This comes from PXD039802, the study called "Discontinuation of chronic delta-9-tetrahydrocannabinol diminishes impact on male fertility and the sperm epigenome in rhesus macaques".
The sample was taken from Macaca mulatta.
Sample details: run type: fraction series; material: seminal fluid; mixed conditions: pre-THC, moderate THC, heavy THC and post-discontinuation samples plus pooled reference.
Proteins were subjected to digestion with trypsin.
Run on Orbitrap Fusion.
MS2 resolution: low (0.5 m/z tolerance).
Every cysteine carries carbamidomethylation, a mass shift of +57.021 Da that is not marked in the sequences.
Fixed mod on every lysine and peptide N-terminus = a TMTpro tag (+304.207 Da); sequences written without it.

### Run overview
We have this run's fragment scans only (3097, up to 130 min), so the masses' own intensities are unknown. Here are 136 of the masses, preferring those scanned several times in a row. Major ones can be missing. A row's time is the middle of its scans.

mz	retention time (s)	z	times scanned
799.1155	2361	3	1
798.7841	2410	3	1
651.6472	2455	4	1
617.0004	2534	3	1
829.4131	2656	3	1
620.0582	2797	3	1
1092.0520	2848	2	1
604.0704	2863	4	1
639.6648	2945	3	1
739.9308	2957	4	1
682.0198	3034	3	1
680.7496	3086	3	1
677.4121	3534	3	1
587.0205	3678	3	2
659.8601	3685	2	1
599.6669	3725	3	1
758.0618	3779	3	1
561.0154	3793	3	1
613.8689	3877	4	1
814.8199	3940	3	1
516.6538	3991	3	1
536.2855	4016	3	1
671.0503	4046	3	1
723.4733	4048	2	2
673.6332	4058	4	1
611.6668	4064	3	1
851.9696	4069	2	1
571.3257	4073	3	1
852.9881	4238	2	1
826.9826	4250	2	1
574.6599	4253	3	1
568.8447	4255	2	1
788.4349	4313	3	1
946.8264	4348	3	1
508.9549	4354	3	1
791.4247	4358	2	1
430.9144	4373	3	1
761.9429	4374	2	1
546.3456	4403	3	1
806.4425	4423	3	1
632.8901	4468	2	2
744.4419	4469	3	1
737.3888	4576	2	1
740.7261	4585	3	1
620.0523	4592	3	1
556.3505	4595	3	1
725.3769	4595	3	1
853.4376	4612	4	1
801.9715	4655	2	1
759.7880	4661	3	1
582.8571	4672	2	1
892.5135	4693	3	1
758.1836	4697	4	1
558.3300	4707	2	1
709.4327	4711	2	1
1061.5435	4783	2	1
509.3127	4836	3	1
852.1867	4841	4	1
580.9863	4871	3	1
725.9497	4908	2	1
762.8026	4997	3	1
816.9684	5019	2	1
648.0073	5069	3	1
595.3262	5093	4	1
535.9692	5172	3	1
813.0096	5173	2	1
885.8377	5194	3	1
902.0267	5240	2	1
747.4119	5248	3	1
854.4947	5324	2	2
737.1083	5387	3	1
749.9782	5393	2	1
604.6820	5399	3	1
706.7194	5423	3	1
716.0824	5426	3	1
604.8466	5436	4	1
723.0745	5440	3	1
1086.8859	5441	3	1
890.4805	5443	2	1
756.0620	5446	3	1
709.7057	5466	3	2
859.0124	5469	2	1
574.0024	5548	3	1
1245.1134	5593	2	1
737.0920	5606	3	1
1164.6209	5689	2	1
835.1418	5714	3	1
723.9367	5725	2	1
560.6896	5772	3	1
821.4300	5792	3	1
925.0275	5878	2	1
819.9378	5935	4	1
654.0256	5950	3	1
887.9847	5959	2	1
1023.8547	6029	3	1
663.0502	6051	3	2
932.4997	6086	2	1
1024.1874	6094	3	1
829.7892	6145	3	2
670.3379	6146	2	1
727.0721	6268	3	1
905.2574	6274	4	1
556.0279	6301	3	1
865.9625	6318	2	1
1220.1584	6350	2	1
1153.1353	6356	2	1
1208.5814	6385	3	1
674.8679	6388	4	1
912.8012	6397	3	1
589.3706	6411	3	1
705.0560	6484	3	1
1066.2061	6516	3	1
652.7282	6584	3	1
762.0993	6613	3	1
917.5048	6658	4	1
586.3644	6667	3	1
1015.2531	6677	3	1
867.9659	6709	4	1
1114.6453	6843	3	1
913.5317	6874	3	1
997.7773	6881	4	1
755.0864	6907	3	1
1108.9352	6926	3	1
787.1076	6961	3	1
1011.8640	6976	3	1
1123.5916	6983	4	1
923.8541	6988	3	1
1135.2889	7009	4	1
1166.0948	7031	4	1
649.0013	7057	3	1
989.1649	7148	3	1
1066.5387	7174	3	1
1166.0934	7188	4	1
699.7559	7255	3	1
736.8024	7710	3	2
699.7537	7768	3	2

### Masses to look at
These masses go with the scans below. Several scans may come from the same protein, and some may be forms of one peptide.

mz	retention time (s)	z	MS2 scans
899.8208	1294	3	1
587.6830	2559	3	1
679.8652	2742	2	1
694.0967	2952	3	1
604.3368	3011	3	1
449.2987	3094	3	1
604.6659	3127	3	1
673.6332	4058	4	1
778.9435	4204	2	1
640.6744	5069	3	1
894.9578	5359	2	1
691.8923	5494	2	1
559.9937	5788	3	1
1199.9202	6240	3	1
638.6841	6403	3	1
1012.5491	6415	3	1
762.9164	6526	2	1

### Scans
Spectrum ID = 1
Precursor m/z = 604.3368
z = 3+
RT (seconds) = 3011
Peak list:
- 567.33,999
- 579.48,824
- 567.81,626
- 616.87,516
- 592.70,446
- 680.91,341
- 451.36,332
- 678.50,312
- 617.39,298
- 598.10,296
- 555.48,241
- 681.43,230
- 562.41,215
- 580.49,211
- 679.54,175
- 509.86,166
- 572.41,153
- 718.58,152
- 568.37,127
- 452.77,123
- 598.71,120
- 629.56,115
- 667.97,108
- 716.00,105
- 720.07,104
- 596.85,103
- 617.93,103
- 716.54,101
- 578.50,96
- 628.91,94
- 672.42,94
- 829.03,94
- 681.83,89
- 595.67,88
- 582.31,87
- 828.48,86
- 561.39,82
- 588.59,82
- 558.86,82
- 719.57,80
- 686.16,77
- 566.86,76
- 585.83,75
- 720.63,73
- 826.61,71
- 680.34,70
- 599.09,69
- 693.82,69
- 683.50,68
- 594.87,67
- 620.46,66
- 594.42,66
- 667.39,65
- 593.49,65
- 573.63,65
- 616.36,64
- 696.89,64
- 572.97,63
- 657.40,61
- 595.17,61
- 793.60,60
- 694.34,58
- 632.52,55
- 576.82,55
Fragment annotation:
451.36	y1 +K
579.48	y2 +Q
678.50	y3 +V
793.60	y4 +D
628.91	y8^2
555.48	b2 +LH
718.58	b3 +Y
452.77	b5^2 +GE
567.33	b7^2 +ND
616.87	b8^2 +V
680.91	b9^2 +Q
562.41	y2-NH3
509.86	b6^2 or y6-H2O^2
580.49	y2 M+1
679.54	y3 M+1
719.57	b3 M+1
Best hit: LHYGENDVQK (secure, 99%)
Source protein: Semenogelin II (A0A5F8AN13)

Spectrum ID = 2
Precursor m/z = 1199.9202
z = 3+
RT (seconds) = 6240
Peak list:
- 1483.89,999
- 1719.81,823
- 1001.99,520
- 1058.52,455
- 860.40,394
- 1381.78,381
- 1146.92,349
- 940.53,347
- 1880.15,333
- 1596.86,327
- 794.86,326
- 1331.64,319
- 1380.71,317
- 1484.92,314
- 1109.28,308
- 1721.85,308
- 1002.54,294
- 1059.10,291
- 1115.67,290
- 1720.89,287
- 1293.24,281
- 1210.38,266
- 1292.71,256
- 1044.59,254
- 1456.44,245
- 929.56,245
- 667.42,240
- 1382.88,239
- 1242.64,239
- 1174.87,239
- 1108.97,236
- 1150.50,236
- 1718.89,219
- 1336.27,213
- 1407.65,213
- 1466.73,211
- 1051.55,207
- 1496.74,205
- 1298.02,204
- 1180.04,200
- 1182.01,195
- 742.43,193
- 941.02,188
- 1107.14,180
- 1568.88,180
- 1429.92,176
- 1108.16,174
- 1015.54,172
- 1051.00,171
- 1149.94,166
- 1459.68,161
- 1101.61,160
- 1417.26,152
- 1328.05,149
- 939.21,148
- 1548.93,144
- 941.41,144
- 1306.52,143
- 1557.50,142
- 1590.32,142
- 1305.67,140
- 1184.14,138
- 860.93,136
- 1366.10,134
Fragment annotation: nothing assigned
Best hit: none found

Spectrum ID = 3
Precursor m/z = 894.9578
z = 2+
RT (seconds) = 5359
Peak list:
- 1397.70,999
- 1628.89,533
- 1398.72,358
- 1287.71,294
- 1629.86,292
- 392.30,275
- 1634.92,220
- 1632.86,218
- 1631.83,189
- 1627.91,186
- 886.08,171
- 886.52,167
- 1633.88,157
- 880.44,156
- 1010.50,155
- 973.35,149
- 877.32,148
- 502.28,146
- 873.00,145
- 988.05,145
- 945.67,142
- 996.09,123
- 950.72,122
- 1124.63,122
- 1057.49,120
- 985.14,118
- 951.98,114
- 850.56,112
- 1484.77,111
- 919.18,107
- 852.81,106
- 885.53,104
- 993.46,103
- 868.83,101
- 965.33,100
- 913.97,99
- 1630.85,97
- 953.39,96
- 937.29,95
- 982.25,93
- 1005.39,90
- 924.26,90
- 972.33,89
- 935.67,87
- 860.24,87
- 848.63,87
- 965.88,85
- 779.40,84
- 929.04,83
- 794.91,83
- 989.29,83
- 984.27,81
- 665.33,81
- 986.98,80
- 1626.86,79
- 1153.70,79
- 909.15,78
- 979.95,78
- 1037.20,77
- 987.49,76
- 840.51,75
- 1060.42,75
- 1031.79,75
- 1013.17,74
Fragment annotation:
502.28	y4
665.33	y5 +Y
779.40	y6 +N
880.44	y7 +T
993.46	y8 +L
1153.70	y9 +C
1397.70	y11 +PF
392.30	b1 +S
1010.50	b6
1124.63	b7 +N
1287.71	b8 +Y
886.08	p-H2O^2
1398.72	y11 M+1
Best hit: SPFCLTNYPVMR (secure, 99%)
Source protein: Post-GPI attachment to proteins 6 (PGAP6, F7CD90)

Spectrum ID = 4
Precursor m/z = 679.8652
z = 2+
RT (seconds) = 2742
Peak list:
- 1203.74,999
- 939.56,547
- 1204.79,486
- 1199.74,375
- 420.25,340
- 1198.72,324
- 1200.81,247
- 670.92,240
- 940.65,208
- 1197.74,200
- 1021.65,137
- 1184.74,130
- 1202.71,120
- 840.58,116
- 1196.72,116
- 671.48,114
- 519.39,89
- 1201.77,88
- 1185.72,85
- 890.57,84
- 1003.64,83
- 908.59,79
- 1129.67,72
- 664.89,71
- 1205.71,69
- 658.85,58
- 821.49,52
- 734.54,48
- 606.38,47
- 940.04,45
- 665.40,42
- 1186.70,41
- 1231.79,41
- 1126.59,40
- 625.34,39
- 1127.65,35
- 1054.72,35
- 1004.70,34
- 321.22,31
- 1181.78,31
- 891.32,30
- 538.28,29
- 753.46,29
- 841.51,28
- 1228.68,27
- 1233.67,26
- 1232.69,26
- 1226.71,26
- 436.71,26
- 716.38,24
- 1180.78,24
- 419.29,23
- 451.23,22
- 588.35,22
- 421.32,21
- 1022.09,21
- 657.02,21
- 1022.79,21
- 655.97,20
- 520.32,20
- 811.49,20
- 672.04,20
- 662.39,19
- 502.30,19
Fragment annotation:
451.23	y3 +IYR
538.28	y4 +S
625.34	y5 +S
753.46	y6 +Q
840.58	y7 +S
939.56	y8 +V
420.25	b1 +D
519.39	b2 +V
606.38	b3 +S
734.54	b4 +Q
821.49	b5 +S
908.59	b6 +S
1021.65	b7 +I
1184.74	b8 +Y
321.22	y2-NH3
588.35	b3-H2O
716.38	b4-H2O
890.57	b6-H2O
1003.64	b7-H2O
670.92	p-H2O^2
421.32	b1 M+1
841.51	y7 M+1
1185.72	b8 M+1
Best hit: DVSQSSIYR (secure, 99%)
Source protein: Semenogelin II (A0A5F8AN13)

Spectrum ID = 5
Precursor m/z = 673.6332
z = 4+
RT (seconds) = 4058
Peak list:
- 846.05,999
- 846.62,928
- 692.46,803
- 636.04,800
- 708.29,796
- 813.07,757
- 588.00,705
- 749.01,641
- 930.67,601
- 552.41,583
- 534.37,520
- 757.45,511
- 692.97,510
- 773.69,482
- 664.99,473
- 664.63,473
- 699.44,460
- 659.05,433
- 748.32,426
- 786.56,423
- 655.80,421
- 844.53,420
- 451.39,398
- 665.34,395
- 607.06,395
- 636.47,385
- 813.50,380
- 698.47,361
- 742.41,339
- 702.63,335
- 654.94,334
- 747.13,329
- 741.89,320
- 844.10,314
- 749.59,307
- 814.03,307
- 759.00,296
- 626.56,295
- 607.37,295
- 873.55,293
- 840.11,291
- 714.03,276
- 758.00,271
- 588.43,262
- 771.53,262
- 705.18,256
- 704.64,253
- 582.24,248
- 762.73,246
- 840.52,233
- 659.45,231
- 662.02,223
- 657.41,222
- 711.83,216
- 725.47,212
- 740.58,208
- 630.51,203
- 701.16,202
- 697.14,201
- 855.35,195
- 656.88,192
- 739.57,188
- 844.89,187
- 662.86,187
Fragment annotation:
451.39	y1 +K
552.41	y2 +T
699.44	y3 +F
786.56	y4 +S
873.55	y5 +S
930.67	y6 +G
654.94	y9^2 +LQH
692.46	b7^2
749.01	b8^2 +L
813.07	b9^2 +Q
Best hit: LKGETMDLQHGSSFTK (secure, 99%)
Source protein: L-lactate dehydrogenase (LDHAL6B, A0A5F7ZWT5)

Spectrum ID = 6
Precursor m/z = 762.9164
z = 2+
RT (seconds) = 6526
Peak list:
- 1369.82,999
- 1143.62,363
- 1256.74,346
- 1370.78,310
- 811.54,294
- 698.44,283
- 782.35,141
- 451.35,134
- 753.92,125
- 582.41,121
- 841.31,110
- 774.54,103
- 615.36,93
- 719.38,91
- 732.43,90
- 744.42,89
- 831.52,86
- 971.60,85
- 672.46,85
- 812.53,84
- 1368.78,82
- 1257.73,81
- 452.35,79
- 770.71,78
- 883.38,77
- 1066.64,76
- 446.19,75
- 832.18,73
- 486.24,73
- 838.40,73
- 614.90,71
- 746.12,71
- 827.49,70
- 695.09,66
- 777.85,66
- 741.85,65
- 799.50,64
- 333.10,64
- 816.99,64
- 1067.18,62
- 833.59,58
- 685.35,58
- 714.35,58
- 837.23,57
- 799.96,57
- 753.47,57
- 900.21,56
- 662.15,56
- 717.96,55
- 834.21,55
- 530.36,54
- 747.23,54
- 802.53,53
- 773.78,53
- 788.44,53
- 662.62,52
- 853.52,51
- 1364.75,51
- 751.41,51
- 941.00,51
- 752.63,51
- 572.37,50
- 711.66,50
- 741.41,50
Fragment annotation:
714.35	y6
827.49	y7 +L
452.35	b1 +F
698.44	b3 +FV
811.54	b4 +L
971.60	b5 +C
1143.62	b7 +GD
1256.74	b8 +L
1369.82	b9 +I
582.41	b2-NH3
753.92	p-H2O^2
812.53	b4 M+1
1257.73	b8 M+1
1370.78	b9 M+1
Best hit: FFVLCGDLIH (secure, 99%)
Source protein: Serine/threonine-protein phosphatase CPPED1 (CPPED1, H9FWQ7)

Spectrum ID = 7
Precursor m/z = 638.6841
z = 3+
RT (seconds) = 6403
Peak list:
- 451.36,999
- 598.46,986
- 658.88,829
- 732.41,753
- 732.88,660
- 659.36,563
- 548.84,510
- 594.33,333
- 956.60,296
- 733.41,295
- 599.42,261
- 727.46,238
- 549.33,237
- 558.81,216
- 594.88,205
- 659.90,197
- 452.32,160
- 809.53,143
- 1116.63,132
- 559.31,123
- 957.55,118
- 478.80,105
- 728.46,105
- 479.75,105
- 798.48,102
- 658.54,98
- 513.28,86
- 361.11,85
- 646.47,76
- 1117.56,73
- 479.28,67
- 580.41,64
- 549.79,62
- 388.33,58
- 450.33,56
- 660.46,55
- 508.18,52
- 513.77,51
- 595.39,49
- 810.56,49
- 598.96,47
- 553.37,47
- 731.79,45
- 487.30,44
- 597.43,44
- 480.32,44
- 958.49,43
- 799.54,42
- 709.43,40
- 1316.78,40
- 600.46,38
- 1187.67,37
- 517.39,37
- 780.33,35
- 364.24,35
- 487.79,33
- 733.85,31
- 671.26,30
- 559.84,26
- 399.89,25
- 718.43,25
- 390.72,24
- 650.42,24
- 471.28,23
Fragment annotation:
451.36	y1 +K
598.46	y2 +F
727.46	y3 +E
364.24	y3^2
798.48	y4 +A
399.89	y4^2
553.37	y6^2 +FC
517.39	b2 +LV
646.47	b3 +E
809.53	b4 +Y
956.60	b5 +F
478.80	b5^2
1116.63	b6 +C
558.81	b6^2
1187.67	b7 +A
594.33	b7^2
1316.78	b8 +E
658.88	b8^2
732.41	b9^2 +F
580.41	y2-H2O
709.43	y3-H2O
452.32	y1 M+1
728.46	y3 M+1
799.54	y4 M+1
810.56	b4 M+1
957.55	b5 M+1
1117.56	b6 M+1
Best hit: LVEYFCAEFK (secure, 99%)
Source protein: Heat shock protein 105 kDa (HSPH1, F6S529)

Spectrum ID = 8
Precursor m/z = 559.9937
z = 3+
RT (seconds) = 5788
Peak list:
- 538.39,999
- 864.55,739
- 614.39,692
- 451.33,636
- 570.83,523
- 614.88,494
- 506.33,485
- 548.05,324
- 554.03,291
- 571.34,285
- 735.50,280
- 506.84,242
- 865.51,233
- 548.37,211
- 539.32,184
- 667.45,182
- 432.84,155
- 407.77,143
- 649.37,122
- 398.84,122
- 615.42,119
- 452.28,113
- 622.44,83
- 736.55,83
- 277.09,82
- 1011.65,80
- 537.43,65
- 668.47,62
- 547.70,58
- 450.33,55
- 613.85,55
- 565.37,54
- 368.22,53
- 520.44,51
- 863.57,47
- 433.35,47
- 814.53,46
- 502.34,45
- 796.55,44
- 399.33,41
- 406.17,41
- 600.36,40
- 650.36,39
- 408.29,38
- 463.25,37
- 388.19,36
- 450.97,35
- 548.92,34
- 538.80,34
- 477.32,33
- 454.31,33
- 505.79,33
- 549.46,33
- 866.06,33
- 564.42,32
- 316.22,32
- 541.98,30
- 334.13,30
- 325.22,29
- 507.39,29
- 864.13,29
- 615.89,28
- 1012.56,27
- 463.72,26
Fragment annotation:
451.33	y1 +K
538.39	y2 +S
667.45	y3 +E
814.53	y4 +F
407.77	y4^2
613.85	y8^2
565.37	b2 +FL
622.44	b3 +G
735.50	b4 +I
864.55	b5 +E
432.84	b5^2
1011.65	b6 +F
506.33	b6^2
570.83	b7^2 +E
649.37	y3-H2O
398.84	y4-H2O^2
537.43	a2
548.37	y7-H2O^2 or b2-NH3
554.03	p-H2O^3
668.47	y3 M+1
736.55	b4 M+1
865.51	b5 M+1
1012.56	b6 M+1
Best hit: FLGIEFESK (secure, 99%)
Source protein: MARVEL domain-containing protein (EGK_12859, G7NPX6)

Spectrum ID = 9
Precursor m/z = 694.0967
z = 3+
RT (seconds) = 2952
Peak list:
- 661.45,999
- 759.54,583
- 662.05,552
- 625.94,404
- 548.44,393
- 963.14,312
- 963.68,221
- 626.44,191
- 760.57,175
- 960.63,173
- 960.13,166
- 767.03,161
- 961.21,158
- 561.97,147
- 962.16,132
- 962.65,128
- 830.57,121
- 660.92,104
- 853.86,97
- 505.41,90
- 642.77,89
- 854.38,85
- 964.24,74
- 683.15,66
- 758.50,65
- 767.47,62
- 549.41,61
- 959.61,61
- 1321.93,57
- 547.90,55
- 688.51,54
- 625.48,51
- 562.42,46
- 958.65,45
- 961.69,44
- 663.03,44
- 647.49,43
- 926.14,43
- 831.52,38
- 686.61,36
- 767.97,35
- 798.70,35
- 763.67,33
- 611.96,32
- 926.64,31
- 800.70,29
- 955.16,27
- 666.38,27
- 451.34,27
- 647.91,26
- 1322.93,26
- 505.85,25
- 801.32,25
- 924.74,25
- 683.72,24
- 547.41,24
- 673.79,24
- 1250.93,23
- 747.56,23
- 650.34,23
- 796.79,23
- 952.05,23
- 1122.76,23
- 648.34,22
Fragment annotation:
451.34	y1 +K
548.44	y2 +P
759.54	y4 +PN
830.57	y5 +A
958.65	y6 +Q
505.41	b4^2
1122.76	b5 +I
561.97	b5^2
1250.93	b6 +Q
625.94	b6^2
1321.93	b7 +A
661.45	b7^2
767.03	b9^2 +PN
549.41	y2 M+1
760.57	y4 M+1
831.52	y5 M+1
1322.93	b7 M+1
Best hit: GKSQIQAPNPK (secure, 99%)
Source protein: Semenogelin II (A0A5F8AN13)

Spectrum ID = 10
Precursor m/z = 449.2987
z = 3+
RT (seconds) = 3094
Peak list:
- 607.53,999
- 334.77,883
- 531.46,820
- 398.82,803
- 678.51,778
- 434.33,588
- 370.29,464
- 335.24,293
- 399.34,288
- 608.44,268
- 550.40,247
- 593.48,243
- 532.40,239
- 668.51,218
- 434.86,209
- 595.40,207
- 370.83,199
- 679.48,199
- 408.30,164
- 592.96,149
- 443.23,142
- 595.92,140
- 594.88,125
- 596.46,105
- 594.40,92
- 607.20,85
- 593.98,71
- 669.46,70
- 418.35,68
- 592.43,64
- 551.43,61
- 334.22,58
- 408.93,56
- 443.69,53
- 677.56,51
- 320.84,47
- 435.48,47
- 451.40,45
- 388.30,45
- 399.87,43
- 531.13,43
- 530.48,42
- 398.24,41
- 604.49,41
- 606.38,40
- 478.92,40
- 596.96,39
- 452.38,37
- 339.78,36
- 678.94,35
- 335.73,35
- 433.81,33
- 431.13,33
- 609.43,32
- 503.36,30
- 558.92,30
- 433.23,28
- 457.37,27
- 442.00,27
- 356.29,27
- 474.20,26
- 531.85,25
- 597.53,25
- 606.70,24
Fragment annotation:
451.40	y1 +K
550.40	y2 +V
607.53	y3 +G
678.51	y4 +A
408.30	y5^2 +H
418.35	b1 +L
531.46	b2 +I
668.51	b3 +H
334.77	b3^2
370.29	b4^2 +A
398.82	b5^2 +G
434.33	y1-NH3
551.43	y2 M+1
608.44	y3 M+1
669.46	b3 M+1
Best hit: LIHAGVK (secure, 98%)
Source protein: Serine/threonine-protein phosphatase CPPED1 (CPPED1, H9FWQ7)

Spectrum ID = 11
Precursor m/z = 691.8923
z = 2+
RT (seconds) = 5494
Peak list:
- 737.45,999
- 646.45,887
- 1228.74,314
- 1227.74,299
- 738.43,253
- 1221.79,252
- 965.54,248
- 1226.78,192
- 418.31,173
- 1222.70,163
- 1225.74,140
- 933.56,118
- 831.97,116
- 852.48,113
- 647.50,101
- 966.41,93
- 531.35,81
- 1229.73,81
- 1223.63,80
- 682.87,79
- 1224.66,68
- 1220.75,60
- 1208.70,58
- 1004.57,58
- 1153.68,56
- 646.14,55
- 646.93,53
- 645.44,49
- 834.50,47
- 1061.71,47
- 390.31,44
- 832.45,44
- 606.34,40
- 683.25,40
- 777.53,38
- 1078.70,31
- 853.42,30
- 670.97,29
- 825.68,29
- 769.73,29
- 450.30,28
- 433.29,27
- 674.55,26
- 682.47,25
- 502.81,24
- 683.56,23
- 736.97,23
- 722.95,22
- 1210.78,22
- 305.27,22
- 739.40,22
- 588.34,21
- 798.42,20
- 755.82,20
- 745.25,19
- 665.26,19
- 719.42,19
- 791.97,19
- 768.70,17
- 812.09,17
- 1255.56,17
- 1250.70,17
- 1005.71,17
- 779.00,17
Fragment annotation:
450.30	y4
606.34	y6 +GV
737.45	y7 +M
852.48	y8 +D
965.54	y9 +I
418.31	b1 +L
531.35	b2 +I
646.45	b3 +D
777.53	b4 +M
933.56	b6 +GV
1004.57	b7 +A
1061.71	b8 +G
1208.70	b9 +F
305.27	y2-NH3
433.29	y4-NH3
588.34	y6-H2O
390.31	a1
682.87	p-H2O^2
738.43	y7 M+1
853.42	y8 M+1
966.41	y9 M+1
1005.71	b7 M+1
Best hit: LIDMGVAGFR (secure, 99%)
Source protein: Alpha-amylase (AMY2B, H9EX43)

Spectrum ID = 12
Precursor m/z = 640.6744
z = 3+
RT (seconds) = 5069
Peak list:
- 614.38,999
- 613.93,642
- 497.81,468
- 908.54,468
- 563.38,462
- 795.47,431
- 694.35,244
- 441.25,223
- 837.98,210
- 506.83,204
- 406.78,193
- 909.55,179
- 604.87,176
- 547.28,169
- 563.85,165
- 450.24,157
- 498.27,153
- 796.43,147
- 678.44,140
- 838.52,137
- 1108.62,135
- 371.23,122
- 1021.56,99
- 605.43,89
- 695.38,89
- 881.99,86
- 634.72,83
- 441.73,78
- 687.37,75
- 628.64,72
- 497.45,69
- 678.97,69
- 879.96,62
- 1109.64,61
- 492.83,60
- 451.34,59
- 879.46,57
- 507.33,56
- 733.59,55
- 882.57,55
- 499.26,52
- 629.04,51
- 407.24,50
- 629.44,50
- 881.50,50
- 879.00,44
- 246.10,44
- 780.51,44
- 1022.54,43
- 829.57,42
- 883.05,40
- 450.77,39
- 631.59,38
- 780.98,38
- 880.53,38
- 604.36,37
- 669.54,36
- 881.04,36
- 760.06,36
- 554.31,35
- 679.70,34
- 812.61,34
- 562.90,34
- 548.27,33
Fragment annotation:
246.10	y2 +AR
547.28	y4 +WD
694.35	y5 +F
795.47	y6 +T
908.54	y7 +L
1021.56	y8 +I
1108.62	y9 +S
371.23	b6^2
812.61	b7 +A
406.78	b7^2
450.24	b8^2 +S
506.83	b9^2 +I
563.38	b10^2 +L
613.93	b11^2 +T
687.37	b12^2 +F
837.98	b14^2 +WD
881.50	b8-H2O
441.25	b8-H2O^2
497.81	b9-H2O^2
604.87	b11-H2O^2
678.44	b12-H2O^2
634.72	p-H2O^3
548.27	y4 M+1
695.38	y5 M+1
796.43	y6 M+1
909.55	y7 M+1
1022.54	y8 M+1
1109.64	y9 M+1
Best hit: GHGAGGASILTFWDAR (secure, 99%)
Source protein: Alpha-amylase (AMY2B, H9EX43)

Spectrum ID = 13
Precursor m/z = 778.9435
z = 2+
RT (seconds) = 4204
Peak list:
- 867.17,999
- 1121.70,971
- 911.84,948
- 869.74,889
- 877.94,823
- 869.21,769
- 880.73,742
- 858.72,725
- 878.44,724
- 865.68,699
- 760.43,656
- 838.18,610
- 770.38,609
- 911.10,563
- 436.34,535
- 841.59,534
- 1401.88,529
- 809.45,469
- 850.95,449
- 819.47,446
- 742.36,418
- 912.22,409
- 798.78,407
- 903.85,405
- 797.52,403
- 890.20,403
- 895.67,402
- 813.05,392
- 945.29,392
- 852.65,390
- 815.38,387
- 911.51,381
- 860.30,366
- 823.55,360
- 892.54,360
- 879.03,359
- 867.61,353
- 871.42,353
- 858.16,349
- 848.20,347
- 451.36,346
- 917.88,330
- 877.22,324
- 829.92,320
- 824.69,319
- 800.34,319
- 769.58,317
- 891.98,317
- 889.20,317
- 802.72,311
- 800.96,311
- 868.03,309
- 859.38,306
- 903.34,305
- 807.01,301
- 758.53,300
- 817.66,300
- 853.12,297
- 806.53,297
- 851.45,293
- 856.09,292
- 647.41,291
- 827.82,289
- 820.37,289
Fragment annotation:
451.36	y1 +K
797.52	y4 +VCS
1121.70	y7 +PNI
436.34	b1 +M
647.41	b3 +PN
760.43	b4 +I
770.38	p-H2O^2
Best hit: MPNIVCSK (probable, 95%)
Source protein: L-lactate dehydrogenase (LDHAL6B, A0A5F7ZWT5)

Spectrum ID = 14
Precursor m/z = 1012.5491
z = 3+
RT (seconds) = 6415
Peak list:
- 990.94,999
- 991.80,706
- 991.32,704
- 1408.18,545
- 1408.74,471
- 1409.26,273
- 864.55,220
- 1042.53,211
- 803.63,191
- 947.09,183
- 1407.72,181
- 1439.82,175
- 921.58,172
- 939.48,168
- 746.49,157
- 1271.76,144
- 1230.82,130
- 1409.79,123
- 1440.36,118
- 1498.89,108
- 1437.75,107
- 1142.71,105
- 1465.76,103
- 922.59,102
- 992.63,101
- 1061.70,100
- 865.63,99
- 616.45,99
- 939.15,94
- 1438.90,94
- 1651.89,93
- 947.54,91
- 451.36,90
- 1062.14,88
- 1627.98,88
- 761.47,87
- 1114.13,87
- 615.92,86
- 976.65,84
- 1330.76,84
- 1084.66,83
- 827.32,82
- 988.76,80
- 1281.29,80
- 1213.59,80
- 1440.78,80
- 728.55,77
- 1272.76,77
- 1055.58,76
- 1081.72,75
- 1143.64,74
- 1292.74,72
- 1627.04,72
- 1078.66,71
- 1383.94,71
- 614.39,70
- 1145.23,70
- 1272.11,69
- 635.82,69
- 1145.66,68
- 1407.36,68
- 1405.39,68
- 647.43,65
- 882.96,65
Fragment annotation:
451.36	y1 +K
614.39	y2 +Y
761.47	y3 +F
1055.58	y5 +FM[+15.9949]
1142.71	y6 +S
1271.76	y7 +E
1408.74	y8 +H
1465.76	y9 +G
1651.89	y11 +DA
882.96	y12^2 +I
1145.23	y18^2
647.43	b4
746.49	b5 +V
803.63	b6 +G
1383.94	b12
1498.89	b13 +D
1627.04	b15 +AG
947.09	b17^2 +HE
990.94	b18^2 +S
1292.74	b22^2
728.55	b5-H2O
1143.64	y6 M+1
1627.98	b15 M+1
Best hit: AVATVGPISVAIDAGHESFM[+15.9949]FYK via the M+1 peak (secure, 99%)
Source protein: Cathepsin L (CTSL, F6VSF4)

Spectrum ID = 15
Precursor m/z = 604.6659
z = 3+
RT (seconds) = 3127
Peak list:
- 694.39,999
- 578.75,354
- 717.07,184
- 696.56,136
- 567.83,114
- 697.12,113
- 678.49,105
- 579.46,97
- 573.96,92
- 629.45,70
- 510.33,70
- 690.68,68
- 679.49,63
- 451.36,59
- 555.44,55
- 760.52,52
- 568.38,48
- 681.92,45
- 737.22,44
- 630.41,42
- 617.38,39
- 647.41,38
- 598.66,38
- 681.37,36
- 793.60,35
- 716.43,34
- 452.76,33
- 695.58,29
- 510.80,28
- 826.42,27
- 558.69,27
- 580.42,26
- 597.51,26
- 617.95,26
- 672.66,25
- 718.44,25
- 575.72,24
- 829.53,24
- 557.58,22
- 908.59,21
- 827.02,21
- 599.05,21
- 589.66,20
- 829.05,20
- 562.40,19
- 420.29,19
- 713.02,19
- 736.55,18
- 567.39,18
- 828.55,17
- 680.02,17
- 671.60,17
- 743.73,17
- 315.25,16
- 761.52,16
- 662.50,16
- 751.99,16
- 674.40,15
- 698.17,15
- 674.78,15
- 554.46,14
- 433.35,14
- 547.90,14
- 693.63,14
Compared with scan 1, this peptide measures about 0.99 Da heavier. The peaks in common include that scan's b2, b3, b9^2, y1, y2, y3 and y4.
Fragment annotation:
451.36	y1 +K
579.46	y2 +Q
678.49	y3 +V
793.60	y4 +D
908.59	y5 +N[+0.9840]
629.45	y8^2 +YGE
555.44	b2 +LH
718.44	b3 +Y
567.83	b7^2
617.38	b8^2 +V
681.37	b9^2 +Q
580.42	y2 M+1
Best hit: LHYGEN[+0.9840]DVQK (secure, 98%)
Source protein: Semenogelin II (A0A5F8AN13)

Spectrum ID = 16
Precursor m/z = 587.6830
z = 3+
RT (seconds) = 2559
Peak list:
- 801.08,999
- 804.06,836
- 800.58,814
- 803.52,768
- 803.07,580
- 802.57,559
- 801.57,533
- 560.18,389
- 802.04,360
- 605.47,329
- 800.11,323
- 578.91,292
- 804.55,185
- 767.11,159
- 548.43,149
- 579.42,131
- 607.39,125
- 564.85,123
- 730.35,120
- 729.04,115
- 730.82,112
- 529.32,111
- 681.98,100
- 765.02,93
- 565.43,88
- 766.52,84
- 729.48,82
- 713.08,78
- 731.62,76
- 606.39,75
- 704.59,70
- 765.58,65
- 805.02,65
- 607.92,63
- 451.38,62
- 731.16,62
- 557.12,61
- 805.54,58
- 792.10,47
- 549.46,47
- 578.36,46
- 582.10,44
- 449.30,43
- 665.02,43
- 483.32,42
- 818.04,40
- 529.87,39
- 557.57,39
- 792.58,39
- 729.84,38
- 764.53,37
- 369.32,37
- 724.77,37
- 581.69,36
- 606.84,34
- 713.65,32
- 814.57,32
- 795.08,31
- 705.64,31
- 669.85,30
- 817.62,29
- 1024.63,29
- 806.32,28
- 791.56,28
Fragment annotation:
451.38	y1 +K
548.43	y2 +P
605.47	y3 +G
704.59	y4 +V
1024.63	y6 +CC
529.32	b3^2 +KCC
578.91	b4^2 +V
607.39	b5^2 +G
549.46	y2 M+1
606.39	y3 M+1
705.64	y4 M+1
Best hit: KCCVGPK (probable, 90%)
Source protein: Defensin beta 129 (DEFB129, A0A5F7ZCK1)

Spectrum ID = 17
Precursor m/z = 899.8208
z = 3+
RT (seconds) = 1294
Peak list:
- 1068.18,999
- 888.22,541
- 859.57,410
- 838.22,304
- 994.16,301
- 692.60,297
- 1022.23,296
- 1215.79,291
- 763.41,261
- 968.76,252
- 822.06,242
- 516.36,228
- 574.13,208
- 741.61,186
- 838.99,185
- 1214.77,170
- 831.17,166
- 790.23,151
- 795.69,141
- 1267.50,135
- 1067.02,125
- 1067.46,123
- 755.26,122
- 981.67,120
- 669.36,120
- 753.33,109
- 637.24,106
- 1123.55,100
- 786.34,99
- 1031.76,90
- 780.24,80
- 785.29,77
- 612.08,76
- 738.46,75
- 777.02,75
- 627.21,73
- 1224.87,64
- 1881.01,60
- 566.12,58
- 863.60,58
Fragment annotation: nothing assigned
Best hit: unassigned

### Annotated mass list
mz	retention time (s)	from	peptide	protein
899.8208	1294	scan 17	not assigned	-
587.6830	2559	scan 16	KCCVGPK	DEFB129
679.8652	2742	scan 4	DVSQSSIYR	Semenogelin II (A0A5F8AN13)
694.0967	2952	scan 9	GKSQIQAPNPK	Semenogelin II (A0A5F8AN13)
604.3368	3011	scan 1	LHYGENDVQK	Semenogelin II (A0A5F8AN13)
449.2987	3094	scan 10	LIHAGVK	CPPED1
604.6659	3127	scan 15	LHYGEN[+0.9840]DVQK	Semenogelin II (A0A5F8AN13)
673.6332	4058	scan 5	LKGETMDLQHGSSFTK	LDHAL6B
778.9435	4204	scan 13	MPNIVCSK	LDHAL6B
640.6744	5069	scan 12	GHGAGGASILTFWDAR	AMY2B
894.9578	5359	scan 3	SPFCLTNYPVMR	PGAP6
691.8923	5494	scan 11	LIDMGVAGFR	AMY2B
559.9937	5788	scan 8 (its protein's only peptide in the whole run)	FLGIEFESK	MARVEL domain-containing protein (G7NPX6) (rests on one peptide)
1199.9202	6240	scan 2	not assigned	-
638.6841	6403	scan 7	LVEYFCAEFK	HSPH1
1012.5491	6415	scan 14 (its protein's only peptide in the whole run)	AVATVGPISVAIDAGHESFM[+15.9949]FYK via the M+1 peak	CTSL (rests on one peptide)
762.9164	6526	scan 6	FFVLCGDLIH	CPPED1

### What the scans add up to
- Scans 1, 4, 9 and 15: 3 peptides of Semenogelin II (A0A5F8AN13). These scans cover residues 362-370, 472-481 and 678-688 of its 756 residues.
- Scans 5 and 13: 2 peptides of L-lactate dehydrogenase (LDHAL6B, A0A5F7ZWT5). These scans cover residues 107-130 of its 381 residues.
- Scans 6 and 10: 2 peptides of Serine/threonine-protein phosphatase CPPED1 (CPPED1, H9FWQ7). These scans cover residues 84-93 and 235-241 of its 314 residues.
- Scans 11 and 12: 2 peptides of Alpha-amylase (AMY2B, H9EX43). These scans cover residues 201-210 and 319-334 of its 511 residues.